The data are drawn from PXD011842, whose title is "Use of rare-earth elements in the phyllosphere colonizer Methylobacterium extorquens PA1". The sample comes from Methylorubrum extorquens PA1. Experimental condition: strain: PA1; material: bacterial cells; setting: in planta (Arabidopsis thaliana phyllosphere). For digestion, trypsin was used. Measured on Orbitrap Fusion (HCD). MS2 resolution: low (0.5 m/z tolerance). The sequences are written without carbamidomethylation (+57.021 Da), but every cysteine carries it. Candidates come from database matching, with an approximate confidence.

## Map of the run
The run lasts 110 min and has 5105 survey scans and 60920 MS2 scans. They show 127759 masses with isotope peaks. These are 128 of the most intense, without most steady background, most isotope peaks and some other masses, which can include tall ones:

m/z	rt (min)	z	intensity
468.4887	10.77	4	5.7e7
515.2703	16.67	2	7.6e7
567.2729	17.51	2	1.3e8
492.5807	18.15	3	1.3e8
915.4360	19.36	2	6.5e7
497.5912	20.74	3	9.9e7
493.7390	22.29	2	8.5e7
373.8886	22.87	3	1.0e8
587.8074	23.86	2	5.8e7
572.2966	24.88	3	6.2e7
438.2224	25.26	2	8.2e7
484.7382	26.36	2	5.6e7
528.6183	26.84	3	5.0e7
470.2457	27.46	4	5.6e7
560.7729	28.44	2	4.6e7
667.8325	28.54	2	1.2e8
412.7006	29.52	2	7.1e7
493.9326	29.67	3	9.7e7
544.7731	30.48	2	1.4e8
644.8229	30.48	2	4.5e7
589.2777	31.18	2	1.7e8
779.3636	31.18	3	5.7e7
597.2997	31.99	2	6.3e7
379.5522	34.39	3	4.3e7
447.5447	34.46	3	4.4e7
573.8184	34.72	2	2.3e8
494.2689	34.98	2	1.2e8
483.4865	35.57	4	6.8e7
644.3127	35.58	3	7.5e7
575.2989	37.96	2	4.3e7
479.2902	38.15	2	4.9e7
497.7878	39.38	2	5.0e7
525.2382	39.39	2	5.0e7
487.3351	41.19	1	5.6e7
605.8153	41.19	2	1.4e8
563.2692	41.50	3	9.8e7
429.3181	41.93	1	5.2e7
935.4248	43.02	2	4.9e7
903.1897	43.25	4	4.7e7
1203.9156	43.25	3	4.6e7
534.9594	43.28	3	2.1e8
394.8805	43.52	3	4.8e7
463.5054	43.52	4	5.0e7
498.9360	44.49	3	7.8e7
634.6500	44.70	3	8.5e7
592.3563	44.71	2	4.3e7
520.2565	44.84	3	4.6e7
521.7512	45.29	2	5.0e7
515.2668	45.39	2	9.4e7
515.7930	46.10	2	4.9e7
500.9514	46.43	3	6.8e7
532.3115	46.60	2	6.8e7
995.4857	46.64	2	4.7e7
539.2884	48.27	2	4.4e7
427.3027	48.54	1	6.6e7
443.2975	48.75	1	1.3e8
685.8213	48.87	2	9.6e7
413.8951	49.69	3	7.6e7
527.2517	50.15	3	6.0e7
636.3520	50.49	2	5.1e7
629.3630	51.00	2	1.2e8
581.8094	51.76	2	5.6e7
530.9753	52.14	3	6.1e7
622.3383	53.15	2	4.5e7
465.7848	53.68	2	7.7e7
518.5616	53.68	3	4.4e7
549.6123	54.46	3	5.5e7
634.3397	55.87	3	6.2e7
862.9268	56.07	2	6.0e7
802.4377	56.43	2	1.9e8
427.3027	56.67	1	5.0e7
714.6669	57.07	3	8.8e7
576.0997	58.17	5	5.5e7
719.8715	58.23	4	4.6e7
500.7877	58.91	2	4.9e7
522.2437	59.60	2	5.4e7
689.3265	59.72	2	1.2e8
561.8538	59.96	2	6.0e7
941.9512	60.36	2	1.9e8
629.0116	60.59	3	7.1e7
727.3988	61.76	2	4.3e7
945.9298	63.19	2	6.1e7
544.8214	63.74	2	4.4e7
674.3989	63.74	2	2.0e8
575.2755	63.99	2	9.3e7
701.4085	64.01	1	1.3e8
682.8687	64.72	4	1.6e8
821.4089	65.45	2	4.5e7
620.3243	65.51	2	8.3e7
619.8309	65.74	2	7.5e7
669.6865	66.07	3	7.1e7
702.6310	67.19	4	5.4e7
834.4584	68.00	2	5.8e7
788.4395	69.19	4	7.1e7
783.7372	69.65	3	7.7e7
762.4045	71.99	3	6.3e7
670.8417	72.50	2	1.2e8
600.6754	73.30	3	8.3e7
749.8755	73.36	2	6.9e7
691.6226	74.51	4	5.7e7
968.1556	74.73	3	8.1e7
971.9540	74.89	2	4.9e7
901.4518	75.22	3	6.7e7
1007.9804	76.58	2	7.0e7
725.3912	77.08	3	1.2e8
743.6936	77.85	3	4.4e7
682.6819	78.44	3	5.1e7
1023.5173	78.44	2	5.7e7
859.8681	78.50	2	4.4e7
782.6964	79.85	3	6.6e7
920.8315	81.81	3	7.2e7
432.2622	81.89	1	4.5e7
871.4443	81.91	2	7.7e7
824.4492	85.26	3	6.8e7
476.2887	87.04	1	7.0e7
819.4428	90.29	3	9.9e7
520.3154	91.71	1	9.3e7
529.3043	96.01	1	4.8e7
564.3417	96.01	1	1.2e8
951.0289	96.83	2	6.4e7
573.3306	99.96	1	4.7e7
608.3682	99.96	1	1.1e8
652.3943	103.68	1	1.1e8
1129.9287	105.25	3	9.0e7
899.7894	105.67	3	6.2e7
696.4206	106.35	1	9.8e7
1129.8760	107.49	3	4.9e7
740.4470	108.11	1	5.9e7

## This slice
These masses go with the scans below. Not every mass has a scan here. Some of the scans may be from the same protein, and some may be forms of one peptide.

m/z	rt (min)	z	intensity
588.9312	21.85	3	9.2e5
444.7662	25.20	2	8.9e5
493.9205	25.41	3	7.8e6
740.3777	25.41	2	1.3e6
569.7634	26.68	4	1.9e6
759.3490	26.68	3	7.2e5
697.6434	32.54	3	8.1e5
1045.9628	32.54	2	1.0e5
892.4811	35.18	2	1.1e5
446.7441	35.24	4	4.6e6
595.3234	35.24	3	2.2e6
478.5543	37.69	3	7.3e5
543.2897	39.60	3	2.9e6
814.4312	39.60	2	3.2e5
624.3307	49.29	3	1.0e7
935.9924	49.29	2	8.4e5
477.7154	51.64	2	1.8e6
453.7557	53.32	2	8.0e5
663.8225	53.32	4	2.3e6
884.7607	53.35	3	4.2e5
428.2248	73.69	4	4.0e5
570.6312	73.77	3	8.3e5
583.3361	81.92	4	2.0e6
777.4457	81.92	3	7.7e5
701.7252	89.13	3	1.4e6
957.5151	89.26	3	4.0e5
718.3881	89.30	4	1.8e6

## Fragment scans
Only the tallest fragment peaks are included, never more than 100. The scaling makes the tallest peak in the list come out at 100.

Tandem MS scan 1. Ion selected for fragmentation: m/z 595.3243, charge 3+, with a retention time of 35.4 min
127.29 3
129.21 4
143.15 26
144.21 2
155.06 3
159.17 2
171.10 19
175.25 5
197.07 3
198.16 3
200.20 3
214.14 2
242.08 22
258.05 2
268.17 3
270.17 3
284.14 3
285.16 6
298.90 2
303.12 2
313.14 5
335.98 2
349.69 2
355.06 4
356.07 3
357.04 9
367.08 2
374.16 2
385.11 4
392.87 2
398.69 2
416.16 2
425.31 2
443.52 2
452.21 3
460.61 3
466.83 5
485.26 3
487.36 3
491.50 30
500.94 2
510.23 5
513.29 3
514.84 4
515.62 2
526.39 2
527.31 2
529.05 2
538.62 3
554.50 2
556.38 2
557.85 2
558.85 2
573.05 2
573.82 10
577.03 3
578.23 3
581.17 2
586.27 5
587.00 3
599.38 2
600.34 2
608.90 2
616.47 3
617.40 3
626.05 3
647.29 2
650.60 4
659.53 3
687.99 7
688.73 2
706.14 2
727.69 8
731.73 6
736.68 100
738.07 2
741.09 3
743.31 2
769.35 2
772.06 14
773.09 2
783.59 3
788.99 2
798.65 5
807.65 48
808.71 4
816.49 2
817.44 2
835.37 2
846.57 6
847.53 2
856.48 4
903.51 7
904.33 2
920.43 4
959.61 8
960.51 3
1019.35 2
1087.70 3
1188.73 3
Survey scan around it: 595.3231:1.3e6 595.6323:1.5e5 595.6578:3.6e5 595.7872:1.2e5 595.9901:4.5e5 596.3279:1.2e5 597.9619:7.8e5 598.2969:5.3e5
Suggested sequence: AVAAPGETKIDDELAKR (prob. 99%)
Source protein: Trigger factor (tig, A9W5F4, Methylorubrum extorquens)
Identified fragments: a2 at 143.15, b2 at 171.10, y1 at 175.25, a3 at 214.14, b3 at 242.08, b4 at 313.14, y4 at 487.36, y13³⁺ at 491.50, y5 at 616.47, y11²⁺ at 659.53, y12²⁺ at 687.99, y13²⁺ at 736.68, y14²⁺ at 772.06, y15²⁺ at 807.65, y7 at 846.57, y7 13C at 847.53, y8 at 959.61, y8 13C at 960.51, y9 at 1087.70, y10 at 1188.73

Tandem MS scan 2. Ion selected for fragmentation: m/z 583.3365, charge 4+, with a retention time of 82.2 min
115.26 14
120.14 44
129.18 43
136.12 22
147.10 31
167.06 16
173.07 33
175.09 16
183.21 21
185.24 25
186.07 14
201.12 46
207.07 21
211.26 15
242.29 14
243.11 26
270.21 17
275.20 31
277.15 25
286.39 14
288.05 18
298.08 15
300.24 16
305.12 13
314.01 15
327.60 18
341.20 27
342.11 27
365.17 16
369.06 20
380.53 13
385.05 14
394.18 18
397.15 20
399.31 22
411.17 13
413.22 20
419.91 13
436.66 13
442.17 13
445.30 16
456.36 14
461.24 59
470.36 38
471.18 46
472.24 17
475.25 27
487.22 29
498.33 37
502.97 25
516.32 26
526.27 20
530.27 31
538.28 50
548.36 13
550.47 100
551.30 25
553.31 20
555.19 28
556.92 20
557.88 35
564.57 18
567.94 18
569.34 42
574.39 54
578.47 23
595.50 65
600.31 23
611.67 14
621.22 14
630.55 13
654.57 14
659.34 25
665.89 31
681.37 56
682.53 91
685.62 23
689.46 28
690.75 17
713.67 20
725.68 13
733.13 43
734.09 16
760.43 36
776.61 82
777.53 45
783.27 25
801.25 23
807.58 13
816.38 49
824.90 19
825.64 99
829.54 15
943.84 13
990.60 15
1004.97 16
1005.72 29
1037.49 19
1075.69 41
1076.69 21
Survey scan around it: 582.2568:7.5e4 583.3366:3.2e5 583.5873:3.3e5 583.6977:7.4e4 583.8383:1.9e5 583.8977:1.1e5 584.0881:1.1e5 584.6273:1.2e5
Suggested sequence: VKLEVLPSFELADLSDVSIKK (prob. 99%)
Source protein: Trigger factor (tig, A9W5F4, Methylorubrum extorquens)
Identified fragments: immonium F at 120.14, y1-H2O at 129.18, y1 at 147.10, y2 at 275.20, b3 at 341.20, b4 at 470.36, y4 at 475.25, y10²⁺ at 538.28, y15³⁺ at 550.47, b5 at 569.34, y5 at 574.39, y12²⁺ at 659.34, b6 at 682.53, y6 at 689.46, y13²⁺ at 733.13, y7 or y14²⁺ at 776.61, y15²⁺ at 824.90, y10 at 1075.69, y10 13C at 1076.69

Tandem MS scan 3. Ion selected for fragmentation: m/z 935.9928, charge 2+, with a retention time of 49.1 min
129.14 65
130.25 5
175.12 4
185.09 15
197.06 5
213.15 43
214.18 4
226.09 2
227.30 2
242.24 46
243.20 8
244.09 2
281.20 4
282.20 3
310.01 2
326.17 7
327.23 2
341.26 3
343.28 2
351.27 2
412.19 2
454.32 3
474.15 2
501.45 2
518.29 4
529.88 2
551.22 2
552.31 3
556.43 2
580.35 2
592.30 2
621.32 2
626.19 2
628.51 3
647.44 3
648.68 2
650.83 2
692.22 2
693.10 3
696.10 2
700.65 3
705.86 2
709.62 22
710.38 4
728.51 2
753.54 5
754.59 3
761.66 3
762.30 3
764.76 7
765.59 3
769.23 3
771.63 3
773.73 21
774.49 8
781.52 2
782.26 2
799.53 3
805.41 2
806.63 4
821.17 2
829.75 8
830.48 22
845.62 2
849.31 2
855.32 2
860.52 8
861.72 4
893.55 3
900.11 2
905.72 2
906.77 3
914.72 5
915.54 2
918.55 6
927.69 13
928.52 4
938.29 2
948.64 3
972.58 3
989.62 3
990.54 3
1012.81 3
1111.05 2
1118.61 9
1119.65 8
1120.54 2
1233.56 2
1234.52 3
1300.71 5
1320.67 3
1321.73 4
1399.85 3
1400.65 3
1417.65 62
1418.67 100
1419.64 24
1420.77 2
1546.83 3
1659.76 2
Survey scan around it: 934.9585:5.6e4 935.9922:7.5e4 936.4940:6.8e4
Suggested sequence: LVLKPSDEEVNETLER (prob. 99%)
Source protein: Trigger factor (tig, A9W5F4, Methylorubrum extorquens)
Identified fragments: y1 at 175.12, a2 at 185.09, b2 at 213.15, b3 at 326.17, b4 at 454.32, y4 at 518.29, y5 at 647.44, y12²⁺ at 709.62, b7 at 753.54, b7 13C at 754.59, y13²⁺ at 773.73, y14²⁺ at 829.75, y7 at 860.52, y7 13C at 861.72, y8-NH3 at 972.58, y8 at 989.62, y9 at 1118.61, y9 13C at 1119.65, y10 at 1233.56, y11 at 1320.67, y12 at 1417.65

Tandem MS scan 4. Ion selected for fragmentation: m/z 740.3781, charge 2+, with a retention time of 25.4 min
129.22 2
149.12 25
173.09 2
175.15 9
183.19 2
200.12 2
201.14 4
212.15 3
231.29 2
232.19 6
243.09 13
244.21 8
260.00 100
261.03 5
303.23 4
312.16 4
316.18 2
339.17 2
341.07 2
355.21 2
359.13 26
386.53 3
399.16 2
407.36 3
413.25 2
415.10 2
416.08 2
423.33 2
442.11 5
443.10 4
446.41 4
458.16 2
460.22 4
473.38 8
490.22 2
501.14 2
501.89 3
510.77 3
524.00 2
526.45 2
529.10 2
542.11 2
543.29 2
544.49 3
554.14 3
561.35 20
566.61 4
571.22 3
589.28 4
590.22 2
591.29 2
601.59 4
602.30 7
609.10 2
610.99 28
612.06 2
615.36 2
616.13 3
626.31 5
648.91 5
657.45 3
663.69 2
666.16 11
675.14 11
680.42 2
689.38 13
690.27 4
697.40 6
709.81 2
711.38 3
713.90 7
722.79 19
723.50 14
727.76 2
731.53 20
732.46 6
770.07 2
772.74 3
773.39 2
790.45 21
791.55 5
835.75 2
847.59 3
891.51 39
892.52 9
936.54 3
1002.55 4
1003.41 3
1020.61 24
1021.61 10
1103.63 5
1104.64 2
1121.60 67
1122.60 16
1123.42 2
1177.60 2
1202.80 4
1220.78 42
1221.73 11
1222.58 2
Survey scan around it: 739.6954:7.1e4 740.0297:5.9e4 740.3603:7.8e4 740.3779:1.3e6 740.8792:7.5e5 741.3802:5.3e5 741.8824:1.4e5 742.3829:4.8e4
Suggested sequence: MQVTETTSEGLKR (prob. 99%)
Source protein: Trigger factor (tig, A9W5F4, Methylorubrum extorquens)
Identified fragments: y1 at 175.15, a2 at 232.19, b2-NH3 at 243.09, b2 at 260.00, y2 at 303.23, b3 at 359.13, y8²⁺ at 446.41, b4 at 460.22, y4 at 473.38, y9²⁺ at 510.77, y10²⁺ or a5 at 561.35, b5-H2O at 571.22, b5 at 589.28, b5 13C at 590.22, y5 at 602.30, y11²⁺ at 610.99, y12²⁺ at 675.14, y6 at 689.38, prec-H2O²⁺ at 731.53, y7 at 790.45, y7 13C at 791.55, y8 at 891.51, y8 13C at 892.52, y9-H2O at 1002.55, y9-H2O 13C at 1003.41, y9 at 1020.61, y9 13C at 1021.61, y10-H2O at 1103.63, y10 at 1121.60, y10 13C at 1122.60, b11 at 1177.60, y11 at 1220.78, y11 13C at 1221.73

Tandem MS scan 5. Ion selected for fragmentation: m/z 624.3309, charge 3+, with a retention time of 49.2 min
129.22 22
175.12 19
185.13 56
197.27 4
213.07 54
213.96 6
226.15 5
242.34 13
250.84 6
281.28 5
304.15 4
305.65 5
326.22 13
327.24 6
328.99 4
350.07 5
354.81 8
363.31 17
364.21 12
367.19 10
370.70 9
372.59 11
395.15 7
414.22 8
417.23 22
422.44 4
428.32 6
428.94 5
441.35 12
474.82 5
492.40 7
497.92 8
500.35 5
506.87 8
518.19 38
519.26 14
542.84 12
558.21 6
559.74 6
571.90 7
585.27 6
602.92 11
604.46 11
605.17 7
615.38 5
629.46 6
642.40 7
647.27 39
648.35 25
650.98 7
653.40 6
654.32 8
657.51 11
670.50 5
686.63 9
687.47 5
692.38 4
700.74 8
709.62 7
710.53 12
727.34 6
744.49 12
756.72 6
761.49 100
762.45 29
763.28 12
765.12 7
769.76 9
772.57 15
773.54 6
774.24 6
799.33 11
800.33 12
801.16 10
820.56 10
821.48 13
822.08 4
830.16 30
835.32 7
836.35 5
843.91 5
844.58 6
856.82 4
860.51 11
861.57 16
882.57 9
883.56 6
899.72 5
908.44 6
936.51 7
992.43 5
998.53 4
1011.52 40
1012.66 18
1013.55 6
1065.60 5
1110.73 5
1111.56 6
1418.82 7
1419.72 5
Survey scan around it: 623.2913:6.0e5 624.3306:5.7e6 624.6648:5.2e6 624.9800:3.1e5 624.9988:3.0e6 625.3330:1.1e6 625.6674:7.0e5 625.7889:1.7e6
Same neutral mass as scan 3, at another charge and at about the same time. The peaks in common include that scan's b2, b3, y1, y4, y5, y7 and y14²⁺.
Suggested sequence: LVLKPSDEEVNETLER (prob. 99%)
Source protein: Trigger factor (tig, A9W5F4, Methylorubrum extorquens)
Identified fragments: y1 at 175.12, a2 at 185.13, b2 at 213.07, y2 at 304.15, b3 at 326.22, y3 at 417.23, y4-H2O at 500.35, y4 at 518.19, y4 13C at 519.26, y9²⁺ at 559.74, y5 at 647.27, y6 at 761.49, y6 13C at 762.45, y14²⁺ at 830.16, y7 at 860.51, b8 at 882.57, b8 13C at 883.56, b9 at 1011.52, b9 13C at 1012.66, b10 at 1110.73

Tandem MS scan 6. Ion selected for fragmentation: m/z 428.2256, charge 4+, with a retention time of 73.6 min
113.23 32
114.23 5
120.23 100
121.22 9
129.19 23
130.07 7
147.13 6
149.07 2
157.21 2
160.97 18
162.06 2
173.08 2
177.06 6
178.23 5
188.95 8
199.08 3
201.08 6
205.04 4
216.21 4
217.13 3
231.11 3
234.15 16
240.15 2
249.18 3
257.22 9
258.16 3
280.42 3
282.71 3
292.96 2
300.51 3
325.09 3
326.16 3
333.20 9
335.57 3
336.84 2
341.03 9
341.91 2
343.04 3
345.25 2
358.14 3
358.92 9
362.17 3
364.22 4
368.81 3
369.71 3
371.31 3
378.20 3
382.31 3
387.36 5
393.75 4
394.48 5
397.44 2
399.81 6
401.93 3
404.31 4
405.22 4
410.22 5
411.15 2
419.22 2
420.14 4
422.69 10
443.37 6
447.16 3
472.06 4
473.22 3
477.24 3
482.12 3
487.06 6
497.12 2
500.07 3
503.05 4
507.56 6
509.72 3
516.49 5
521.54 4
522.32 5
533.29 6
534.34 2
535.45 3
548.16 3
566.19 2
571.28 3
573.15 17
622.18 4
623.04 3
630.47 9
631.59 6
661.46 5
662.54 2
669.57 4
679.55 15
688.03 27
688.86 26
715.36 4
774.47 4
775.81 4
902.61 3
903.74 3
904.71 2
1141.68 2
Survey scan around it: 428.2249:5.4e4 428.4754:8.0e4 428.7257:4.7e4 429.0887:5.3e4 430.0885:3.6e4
Suggested sequence: FGMDDLEKLKEAVSK (prob. 99%)
Source protein: Trigger factor (tig, A9W5F4, Methylorubrum extorquens)
Identified fragments: immonium F at 120.23, y1-H2O at 129.19, y1 at 147.13, b2 at 205.04, y2 at 234.15, y3 at 333.20, y4 at 404.31, y5 at 533.29, y5 13C at 534.34, b5 at 566.19, y10²⁺ at 573.15, y11²⁺ at 630.47, y6 at 661.46, y6 13C at 662.54, y12²⁺ at 688.03, y7 at 774.47, y8 at 902.61

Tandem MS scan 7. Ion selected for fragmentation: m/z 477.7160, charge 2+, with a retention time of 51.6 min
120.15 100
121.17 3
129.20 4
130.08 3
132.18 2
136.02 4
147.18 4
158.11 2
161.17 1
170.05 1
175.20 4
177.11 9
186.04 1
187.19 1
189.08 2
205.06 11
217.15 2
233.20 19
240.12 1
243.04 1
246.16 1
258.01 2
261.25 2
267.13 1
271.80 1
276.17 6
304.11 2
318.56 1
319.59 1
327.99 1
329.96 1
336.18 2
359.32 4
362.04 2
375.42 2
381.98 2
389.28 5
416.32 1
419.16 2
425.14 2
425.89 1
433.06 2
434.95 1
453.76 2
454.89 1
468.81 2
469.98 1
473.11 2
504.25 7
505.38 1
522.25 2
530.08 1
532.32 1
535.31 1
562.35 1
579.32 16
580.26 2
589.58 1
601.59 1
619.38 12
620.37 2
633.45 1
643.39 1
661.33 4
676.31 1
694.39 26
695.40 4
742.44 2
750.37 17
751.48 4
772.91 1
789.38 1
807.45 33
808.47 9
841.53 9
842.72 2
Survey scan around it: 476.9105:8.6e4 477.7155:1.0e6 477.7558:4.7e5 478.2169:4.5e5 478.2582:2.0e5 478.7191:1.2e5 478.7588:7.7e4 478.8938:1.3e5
Suggested sequence: FGMDDLEK (prob. 99%)
Source protein: Trigger factor (tig, A9W5F4, Methylorubrum extorquens)
Identified fragments: y1-H2O at 129.20, y1 at 147.18, a2 at 177.11, b2 at 205.06, y2 at 276.17, y3 at 389.28, prec-H2O²⁺ at 468.81, y4 at 504.25, y4 13C at 505.38, y5 at 619.38, y5 13C at 620.37, b6-H2O at 661.33, y6 at 750.37, y6 13C at 751.48, y7 at 807.45, y7 13C at 808.47

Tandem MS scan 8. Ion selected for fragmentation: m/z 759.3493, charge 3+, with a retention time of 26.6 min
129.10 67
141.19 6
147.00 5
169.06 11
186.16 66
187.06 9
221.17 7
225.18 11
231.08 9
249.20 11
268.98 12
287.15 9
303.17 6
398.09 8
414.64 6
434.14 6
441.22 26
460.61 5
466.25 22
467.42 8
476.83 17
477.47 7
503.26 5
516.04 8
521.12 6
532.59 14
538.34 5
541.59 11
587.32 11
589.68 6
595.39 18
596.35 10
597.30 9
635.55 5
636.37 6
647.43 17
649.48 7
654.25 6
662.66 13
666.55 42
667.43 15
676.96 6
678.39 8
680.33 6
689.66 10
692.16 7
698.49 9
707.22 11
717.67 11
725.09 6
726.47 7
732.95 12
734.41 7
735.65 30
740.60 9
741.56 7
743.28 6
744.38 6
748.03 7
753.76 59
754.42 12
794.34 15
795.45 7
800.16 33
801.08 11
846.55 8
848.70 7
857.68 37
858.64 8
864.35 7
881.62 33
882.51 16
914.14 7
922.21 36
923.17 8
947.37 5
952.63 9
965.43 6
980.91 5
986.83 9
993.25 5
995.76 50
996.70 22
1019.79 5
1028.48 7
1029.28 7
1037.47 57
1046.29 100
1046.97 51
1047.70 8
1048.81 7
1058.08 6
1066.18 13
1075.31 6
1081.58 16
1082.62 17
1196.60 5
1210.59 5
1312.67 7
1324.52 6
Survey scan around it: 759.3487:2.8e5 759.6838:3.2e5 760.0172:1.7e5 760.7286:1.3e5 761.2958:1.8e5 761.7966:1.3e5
Suggested sequence: GKTFEDEGTTEEASQAEYRK (prob. 99%)
Source protein: Trigger factor (tig, A9W5F4, Methylorubrum extorquens)
Identified fragments: y1-H2O at 129.10, b2-NH3 at 169.06, b2 at 186.16, b3 at 287.15, y2 at 303.17, b4 at 434.14, y7²⁺ at 441.22, y3 at 466.25, y3 13C at 467.42, y8²⁺ at 476.83, y9²⁺ at 541.59, y4 at 595.39, y11-H2O²⁺ at 647.43, b12²⁺ at 662.66, y5 at 666.55, y5 13C at 667.43, b6 at 678.39, b13²⁺ at 698.49, y12²⁺ at 707.22, b14-H2O²⁺ at 732.95, y13²⁺ at 735.65, y19³⁺ at 740.60, prec-H2O³⁺ at 753.76, y6 at 794.34, y6 13C at 795.45, y14²⁺ at 800.16, b8-H2O at 846.55, y15²⁺ at 857.68, b8 at 864.35, y7 at 881.62, y7 13C at 882.51, y16²⁺ at 922.21, b9-H2O at 947.37, y8 at 952.63, b9 at 965.43, y17²⁺ at 995.76, y18²⁺ at 1046.29, y9 at 1081.58, y10 at 1210.59, b12 at 1324.52

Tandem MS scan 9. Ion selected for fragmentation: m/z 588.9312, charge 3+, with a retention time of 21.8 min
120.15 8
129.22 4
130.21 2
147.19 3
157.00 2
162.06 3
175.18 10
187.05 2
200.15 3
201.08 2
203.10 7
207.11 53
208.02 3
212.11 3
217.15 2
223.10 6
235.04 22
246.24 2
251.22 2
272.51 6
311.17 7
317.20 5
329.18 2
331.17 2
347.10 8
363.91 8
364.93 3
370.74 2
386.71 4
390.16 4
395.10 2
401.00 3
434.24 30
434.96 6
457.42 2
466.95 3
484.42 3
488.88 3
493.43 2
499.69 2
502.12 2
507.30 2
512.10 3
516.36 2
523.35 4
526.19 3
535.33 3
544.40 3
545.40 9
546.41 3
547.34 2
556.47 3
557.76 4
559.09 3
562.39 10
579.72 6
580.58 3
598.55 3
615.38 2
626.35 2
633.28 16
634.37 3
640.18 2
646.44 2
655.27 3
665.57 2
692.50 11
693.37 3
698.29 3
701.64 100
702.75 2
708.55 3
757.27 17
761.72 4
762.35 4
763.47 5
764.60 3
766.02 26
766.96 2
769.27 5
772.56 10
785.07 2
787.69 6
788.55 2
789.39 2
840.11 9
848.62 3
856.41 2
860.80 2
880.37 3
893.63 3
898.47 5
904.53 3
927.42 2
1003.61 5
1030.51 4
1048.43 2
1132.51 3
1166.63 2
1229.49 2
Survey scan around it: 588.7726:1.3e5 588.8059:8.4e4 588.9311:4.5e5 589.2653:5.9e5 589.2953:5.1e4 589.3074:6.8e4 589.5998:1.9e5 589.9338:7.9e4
Suggested sequence: SFEPREEGAEAQSGDR (prob. 99%)
Source protein: Trigger factor (tig, A9W5F4, Methylorubrum extorquens)
Identified fragments: immonium F at 120.15, y1 at 175.18, a2 at 207.11, b2-H2O at 217.15, b2 at 235.04, y3-H2O at 329.18, y3 at 347.10, y4 at 434.24, y5-NH3 at 545.40, y5-NH3 13C at 546.41, y5 at 562.39, y6 at 633.28, y6 13C at 634.37, y13-H2O²⁺ at 692.50, y13²⁺ at 701.64, y14-H2O²⁺ or y14-NH3²⁺ at 757.27, y7 at 762.35, y14²⁺ at 766.02, b9 at 1003.61, b10 at 1132.51

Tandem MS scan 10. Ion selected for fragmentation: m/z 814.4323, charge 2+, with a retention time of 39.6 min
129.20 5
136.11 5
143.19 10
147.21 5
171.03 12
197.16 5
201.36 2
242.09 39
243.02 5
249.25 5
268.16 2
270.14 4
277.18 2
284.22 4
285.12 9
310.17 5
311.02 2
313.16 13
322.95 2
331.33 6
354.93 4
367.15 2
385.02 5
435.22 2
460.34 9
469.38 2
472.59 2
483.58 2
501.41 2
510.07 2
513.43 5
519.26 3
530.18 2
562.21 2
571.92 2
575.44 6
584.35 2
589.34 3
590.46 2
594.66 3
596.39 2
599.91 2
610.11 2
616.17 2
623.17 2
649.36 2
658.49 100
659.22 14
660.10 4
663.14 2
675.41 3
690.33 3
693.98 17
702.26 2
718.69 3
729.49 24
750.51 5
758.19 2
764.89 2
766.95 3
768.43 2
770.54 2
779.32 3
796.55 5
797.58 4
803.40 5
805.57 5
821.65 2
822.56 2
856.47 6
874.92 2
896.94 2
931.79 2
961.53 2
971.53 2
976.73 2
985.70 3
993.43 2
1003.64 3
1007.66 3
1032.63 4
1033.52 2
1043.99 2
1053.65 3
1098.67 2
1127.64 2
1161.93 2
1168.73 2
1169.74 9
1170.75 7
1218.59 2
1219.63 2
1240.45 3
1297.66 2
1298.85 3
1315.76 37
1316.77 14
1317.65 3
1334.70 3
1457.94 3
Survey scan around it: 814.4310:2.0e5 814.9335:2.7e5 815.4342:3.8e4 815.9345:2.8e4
Relative to scan 1, the neutral mass is about 156.10 Da lighter. The peaks in common include that scan's b2, b3 and b4. Moved by the same mass: that scan's y4 to 331.33 (y3 here), y5 to 460.34 (y4 here), y7 to 690.33 (y6 here), y8 to 803.40 (y7 here), y10 to 1032.63 (y9 here).
Suggested sequence: AVAAPGETKIDDELAK (prob. 99%)
Source protein: Trigger factor (tig, A9W5F4, Methylorubrum extorquens)
Identified fragments: y1-H2O at 129.20, a2 at 143.19, y1 at 147.21, b2 at 171.03, b3 at 242.09, a4 at 285.12, b4 at 313.16, y3 at 331.33, y4 at 460.34, y5 at 575.44, b7 at 596.39, y12²⁺ at 658.49, y6 at 690.33, y13²⁺ at 693.98, y14²⁺ at 729.49, y7 at 803.40, y9 at 1032.63, y9 13C at 1033.52, b11 at 1053.65, b12 at 1168.73, y12 at 1315.76, y12 13C at 1316.77, y14 at 1457.94

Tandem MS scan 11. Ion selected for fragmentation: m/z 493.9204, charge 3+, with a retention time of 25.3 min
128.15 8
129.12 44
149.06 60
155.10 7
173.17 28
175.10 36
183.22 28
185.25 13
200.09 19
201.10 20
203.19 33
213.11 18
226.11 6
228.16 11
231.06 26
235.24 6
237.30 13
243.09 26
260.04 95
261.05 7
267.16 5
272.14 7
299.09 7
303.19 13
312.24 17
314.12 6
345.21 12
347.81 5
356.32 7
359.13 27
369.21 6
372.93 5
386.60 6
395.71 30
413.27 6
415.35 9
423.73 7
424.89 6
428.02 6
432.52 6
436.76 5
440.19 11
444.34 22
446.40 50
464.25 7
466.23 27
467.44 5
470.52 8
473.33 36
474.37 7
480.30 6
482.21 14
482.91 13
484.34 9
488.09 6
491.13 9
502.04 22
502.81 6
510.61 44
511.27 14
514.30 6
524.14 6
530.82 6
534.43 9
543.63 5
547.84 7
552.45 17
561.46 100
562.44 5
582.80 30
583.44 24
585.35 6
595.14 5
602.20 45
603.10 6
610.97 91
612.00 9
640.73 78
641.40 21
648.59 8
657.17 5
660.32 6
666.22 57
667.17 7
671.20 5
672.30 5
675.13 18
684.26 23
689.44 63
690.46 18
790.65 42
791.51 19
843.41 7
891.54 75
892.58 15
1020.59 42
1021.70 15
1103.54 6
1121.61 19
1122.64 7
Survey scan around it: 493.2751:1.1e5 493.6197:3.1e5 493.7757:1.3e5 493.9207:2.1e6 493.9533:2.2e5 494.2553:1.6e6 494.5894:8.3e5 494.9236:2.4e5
Same neutral mass as scan 4, at another charge and at about the same time. The peaks in common include scan 4's y7, y8, y8²⁺, y9, y9²⁺, y10, y11²⁺ and y12²⁺.
Suggested sequence: MQVTETTSEGLKR (prob. 99%)
Source protein: Trigger factor (tig, A9W5F4, Methylorubrum extorquens)
Identified fragments: y1 at 175.10, y4²⁺ at 237.30, b2-NH3 at 243.09, b2 at 260.04, y2 at 303.19, y6²⁺ at 345.21, b3 at 359.13, y7²⁺ at 395.71, b8²⁺ at 440.19, y8²⁺ at 446.40, y4 at 473.33, y4 13C at 474.37, y9²⁺ at 510.61, y10-H2O²⁺ at 552.45, y10²⁺ at 561.46, y5-NH3 at 585.35, y5 at 602.20, y5 13C at 603.10, y11²⁺ at 610.97, y12²⁺ at 675.13, y6 at 689.44, y7 at 790.65, y8 at 891.54, y8 13C at 892.58, y9 at 1020.59, y9 13C at 1021.70, y10 at 1121.61, y10 13C at 1122.64

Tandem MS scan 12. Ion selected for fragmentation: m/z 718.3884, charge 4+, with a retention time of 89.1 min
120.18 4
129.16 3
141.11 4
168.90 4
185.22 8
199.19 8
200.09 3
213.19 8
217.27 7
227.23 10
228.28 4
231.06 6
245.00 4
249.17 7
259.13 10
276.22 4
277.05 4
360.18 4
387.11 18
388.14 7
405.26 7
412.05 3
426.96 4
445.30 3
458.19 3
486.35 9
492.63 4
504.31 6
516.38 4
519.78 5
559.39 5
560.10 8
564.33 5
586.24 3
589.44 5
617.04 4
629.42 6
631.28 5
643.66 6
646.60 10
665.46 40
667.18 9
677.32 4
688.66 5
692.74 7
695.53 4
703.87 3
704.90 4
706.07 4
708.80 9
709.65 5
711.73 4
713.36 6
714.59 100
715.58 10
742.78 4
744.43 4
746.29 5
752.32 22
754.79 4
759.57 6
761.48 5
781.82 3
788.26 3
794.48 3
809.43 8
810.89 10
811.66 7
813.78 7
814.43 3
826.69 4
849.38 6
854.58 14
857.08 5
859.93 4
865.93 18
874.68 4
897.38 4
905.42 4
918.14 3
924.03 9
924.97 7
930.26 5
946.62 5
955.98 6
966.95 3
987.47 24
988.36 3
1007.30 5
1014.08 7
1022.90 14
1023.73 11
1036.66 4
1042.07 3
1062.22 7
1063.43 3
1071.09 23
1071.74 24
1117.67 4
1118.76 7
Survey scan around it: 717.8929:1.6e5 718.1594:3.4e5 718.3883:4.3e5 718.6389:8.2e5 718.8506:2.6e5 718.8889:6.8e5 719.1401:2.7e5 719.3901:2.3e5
Suggested sequence: EFQVLLPANELEDRLNTELSNIKGK (prob. 99%)
Source protein: Trigger factor (tig, A9W5F4, Methylorubrum extorquens)
Identified fragments: immonium F at 120.18, a2 at 249.17, b2-H2O at 259.13, b3-H2O at 387.11, b3 at 405.26, y4 at 445.30, b4-H2O or y9-H2O²⁺ at 486.35, b4 at 504.31, y5 at 559.39, y6 at 646.60, y19³⁺ at 714.59, y20³⁺ at 752.32, y7 at 759.57, b7-H2O or y14²⁺ at 809.43, y15²⁺ or y23³⁺ at 865.93, y17²⁺ at 987.47, y18²⁺ at 1022.90, y19²⁺ at 1071.09

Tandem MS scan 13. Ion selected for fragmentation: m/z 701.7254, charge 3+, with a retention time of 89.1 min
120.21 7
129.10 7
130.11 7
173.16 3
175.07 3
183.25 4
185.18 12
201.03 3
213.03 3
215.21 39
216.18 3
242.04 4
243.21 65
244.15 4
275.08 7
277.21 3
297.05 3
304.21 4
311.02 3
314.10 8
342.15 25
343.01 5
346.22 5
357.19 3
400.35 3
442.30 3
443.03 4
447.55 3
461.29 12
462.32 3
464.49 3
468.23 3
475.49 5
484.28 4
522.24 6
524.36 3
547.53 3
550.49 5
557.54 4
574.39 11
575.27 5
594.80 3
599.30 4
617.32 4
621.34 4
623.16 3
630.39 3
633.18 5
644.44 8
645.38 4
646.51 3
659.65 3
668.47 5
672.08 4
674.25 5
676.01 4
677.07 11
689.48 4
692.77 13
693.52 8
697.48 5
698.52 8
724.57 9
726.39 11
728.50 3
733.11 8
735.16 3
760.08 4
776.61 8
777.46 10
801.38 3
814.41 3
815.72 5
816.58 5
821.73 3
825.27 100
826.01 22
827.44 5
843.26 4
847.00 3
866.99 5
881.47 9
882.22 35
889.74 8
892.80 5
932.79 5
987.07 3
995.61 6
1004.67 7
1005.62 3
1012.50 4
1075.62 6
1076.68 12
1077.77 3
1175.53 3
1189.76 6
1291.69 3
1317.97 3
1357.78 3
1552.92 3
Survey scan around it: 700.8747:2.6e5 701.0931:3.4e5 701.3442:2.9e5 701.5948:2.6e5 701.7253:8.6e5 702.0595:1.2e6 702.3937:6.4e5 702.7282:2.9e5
Relative to scan 2, this peptide measures about 227.16 Da lighter. The peaks in common include scan 2's y4, y5, y6, y10, y12²⁺, y13²⁺ and y15²⁺. Moved by the same mass: scan 2's b4 to 243.21 (b2 here), b5 to 342.15 (b3 here).
Suggested sequence: LEVLPSFELADLSDVSIKK (prob. 99%)
Source protein: Trigger factor (tig, A9W5F4, Methylorubrum extorquens)
Identified fragments: immonium F at 120.21, a2 at 215.21, b2 at 243.21, a3 at 314.10, b3 at 342.15, y4 at 475.49, y5 at 574.39, y5 13C at 575.27, y12²⁺ at 659.65, y6 at 689.48, y13²⁺ at 733.11, y7 or y14²⁺ at 776.61, y15²⁺ at 825.27, y16²⁺ at 881.47, y8 at 889.74, y18²⁺ at 995.61, y9 at 1004.67, y9 13C at 1005.62, y10 at 1075.62

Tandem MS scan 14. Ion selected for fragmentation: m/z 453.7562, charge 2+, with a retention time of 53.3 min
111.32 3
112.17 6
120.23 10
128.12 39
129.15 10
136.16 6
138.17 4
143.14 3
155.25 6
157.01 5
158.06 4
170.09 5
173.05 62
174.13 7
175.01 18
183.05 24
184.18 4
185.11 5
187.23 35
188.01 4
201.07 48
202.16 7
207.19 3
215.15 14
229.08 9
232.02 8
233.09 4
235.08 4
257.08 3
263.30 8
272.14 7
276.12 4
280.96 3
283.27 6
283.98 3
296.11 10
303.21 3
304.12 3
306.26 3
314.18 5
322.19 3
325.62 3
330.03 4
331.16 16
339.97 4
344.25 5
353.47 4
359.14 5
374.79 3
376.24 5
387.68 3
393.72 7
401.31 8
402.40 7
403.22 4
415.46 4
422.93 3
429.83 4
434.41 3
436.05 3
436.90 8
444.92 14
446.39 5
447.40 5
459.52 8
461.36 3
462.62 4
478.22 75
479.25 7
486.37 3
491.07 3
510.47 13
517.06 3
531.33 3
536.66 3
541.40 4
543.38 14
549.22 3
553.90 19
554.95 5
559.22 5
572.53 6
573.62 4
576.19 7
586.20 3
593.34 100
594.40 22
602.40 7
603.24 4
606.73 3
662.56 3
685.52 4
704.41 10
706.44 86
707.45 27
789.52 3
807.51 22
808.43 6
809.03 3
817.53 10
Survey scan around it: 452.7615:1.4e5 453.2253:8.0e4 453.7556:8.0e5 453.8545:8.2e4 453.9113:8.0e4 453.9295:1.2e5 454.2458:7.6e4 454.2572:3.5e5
Suggested sequence: VTIDFVGR (prob. 99%)
Source protein: Trigger factor (tig, A9W5F4, Methylorubrum extorquens)
Identified fragments: immonium F at 120.23, a2 at 173.05, y1 at 175.01, b2-H2O at 183.05, b2 at 201.07, y2-NH3 at 215.15, y2 at 232.02, b3-H2O at 296.11, y3 at 331.16, prec-H2O²⁺ at 444.92, y4 at 478.22, y4 13C at 479.25, y5 at 593.34, y5 13C at 594.40, y6 at 706.44, y6 13C at 707.45, y7 at 807.51, y7 13C at 808.43

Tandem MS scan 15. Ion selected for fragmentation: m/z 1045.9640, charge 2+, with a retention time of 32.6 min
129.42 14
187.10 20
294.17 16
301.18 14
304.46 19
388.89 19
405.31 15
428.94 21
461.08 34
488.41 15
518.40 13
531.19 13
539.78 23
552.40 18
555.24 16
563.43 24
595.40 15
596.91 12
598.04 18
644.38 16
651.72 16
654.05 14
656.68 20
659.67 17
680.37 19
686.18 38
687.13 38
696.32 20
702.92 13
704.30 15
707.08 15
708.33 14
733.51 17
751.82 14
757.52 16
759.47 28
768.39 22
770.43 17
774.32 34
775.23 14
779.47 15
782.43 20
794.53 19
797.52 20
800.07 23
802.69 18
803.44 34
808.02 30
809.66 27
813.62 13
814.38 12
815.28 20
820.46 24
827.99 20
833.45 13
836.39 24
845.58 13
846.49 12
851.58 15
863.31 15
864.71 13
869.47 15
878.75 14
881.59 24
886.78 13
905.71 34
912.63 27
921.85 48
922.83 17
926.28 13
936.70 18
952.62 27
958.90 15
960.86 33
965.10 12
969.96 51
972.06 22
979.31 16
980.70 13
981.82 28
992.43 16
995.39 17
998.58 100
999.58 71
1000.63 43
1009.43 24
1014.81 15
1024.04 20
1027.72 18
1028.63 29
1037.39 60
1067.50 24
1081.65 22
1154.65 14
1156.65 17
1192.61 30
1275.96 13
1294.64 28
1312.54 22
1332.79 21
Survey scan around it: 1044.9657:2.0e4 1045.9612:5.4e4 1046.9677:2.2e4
Relative to scan 8, the neutral mass is about 185.11 Da lighter. Shared peaks include that scan's y4, y6, y8, y9, y12²⁺, y14²⁺ and y16²⁺.
Suggested sequence: TFEDEGTTEEASQAEYRK (prob. 90%)
Source protein: Trigger factor (tig, A9W5F4, Methylorubrum extorquens)
Identified fragments: y4 at 595.40, y12²⁺ at 707.08, y6 at 794.53, y14²⁺ at 800.07, b8-H2O at 863.31, y7 or b8 at 881.59, y16²⁺ at 921.85, y8 at 952.62, b9-H2O at 992.43, prec-H2O²⁺ at 1037.39, y9 at 1081.65, b11-H2O or y10-H2O at 1192.61, y11-NH3 at 1294.64

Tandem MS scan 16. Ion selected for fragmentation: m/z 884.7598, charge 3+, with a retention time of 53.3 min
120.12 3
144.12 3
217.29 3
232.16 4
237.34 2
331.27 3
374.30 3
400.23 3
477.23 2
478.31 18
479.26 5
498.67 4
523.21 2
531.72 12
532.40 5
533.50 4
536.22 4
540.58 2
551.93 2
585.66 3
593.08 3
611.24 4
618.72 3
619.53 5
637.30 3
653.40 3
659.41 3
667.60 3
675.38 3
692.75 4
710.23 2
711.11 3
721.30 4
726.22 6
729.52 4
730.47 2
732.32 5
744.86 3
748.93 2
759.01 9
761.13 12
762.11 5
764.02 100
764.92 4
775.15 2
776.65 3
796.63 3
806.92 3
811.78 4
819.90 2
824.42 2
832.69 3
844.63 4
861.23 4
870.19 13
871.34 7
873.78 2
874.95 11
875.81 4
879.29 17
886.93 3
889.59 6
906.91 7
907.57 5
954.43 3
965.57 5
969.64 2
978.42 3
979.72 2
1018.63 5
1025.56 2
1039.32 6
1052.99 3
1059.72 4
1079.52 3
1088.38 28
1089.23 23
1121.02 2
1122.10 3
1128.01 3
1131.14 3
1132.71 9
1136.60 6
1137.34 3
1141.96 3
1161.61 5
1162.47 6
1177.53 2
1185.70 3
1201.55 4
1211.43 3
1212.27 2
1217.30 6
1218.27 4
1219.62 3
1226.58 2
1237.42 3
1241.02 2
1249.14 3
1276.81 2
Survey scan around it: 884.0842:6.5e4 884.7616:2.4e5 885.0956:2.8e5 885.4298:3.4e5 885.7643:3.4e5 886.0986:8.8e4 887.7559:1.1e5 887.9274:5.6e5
Against scan 14, this peptide measures about 1745.76 Da heavier. The peaks in common include that scan's y2, y3 and y4.
Suggested sequence: SFEPREEGAEAQSGDRVTIDFVGR (prob. 99%)
Source protein: Trigger factor (tig, A9W5F4, Methylorubrum extorquens)
Identified fragments: immonium F at 120.12, y2 at 232.16, y3 at 331.27, y4 at 478.31, y4 13C at 479.26, y9²⁺ at 531.72, y14²⁺ at 761.13, y21³⁺ at 764.02, b20²⁺ at 1088.38, b10 at 1132.71

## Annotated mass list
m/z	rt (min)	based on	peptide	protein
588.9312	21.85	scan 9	SFEPREEGAEAQSGDR	tig
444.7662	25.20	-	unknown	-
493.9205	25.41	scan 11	MQVTETTSEGLKR	tig
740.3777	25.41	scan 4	MQVTETTSEGLKR	tig
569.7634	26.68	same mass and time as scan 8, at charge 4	GKTFEDEGTTEEASQAEYRK	tig
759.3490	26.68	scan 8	GKTFEDEGTTEEASQAEYRK	tig
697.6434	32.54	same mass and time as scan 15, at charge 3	TFEDEGTTEEASQAEYRK	tig
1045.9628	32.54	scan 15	TFEDEGTTEEASQAEYRK	tig
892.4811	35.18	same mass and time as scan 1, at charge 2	AVAAPGETKIDDELAKR	tig
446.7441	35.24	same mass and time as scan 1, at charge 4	AVAAPGETKIDDELAKR	tig
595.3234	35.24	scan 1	AVAAPGETKIDDELAKR	tig
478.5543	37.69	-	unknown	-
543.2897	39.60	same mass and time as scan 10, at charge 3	AVAAPGETKIDDELAK	tig
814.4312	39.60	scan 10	AVAAPGETKIDDELAK	tig
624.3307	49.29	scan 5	LVLKPSDEEVNETLER	tig
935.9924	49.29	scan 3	LVLKPSDEEVNETLER	tig
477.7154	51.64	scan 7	FGMDDLEK	tig
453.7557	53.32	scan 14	VTIDFVGR	tig
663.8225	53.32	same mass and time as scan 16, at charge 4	SFEPREEGAEAQSGDRVTIDFVGR	tig
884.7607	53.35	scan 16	SFEPREEGAEAQSGDRVTIDFVGR	tig
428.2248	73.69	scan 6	FGMDDLEKLKEAVSK	tig
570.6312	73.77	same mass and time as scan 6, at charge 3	FGMDDLEKLKEAVSK	tig
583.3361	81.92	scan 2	VKLEVLPSFELADLSDVSIKK	tig
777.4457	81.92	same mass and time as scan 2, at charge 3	VKLEVLPSFELADLSDVSIKK	tig
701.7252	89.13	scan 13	LEVLPSFELADLSDVSIKK	tig
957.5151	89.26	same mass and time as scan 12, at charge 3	EFQVLLPANELEDRLNTELSNIKGK	tig
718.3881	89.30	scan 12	EFQVLLPANELEDRLNTELSNIKGK	tig

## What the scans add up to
- Scans 1, 2, 3, 4, 5, 6, 7, 8, 9, 10, 11, 12, 13, 14, 15 and 16: 14 peptides of Trigger factor (tig, A9W5F4, Methylorubrum extorquens). These scans cover residues 1-38, 117-153, 160-183, 251-282 and 336-355 of its 478 residues.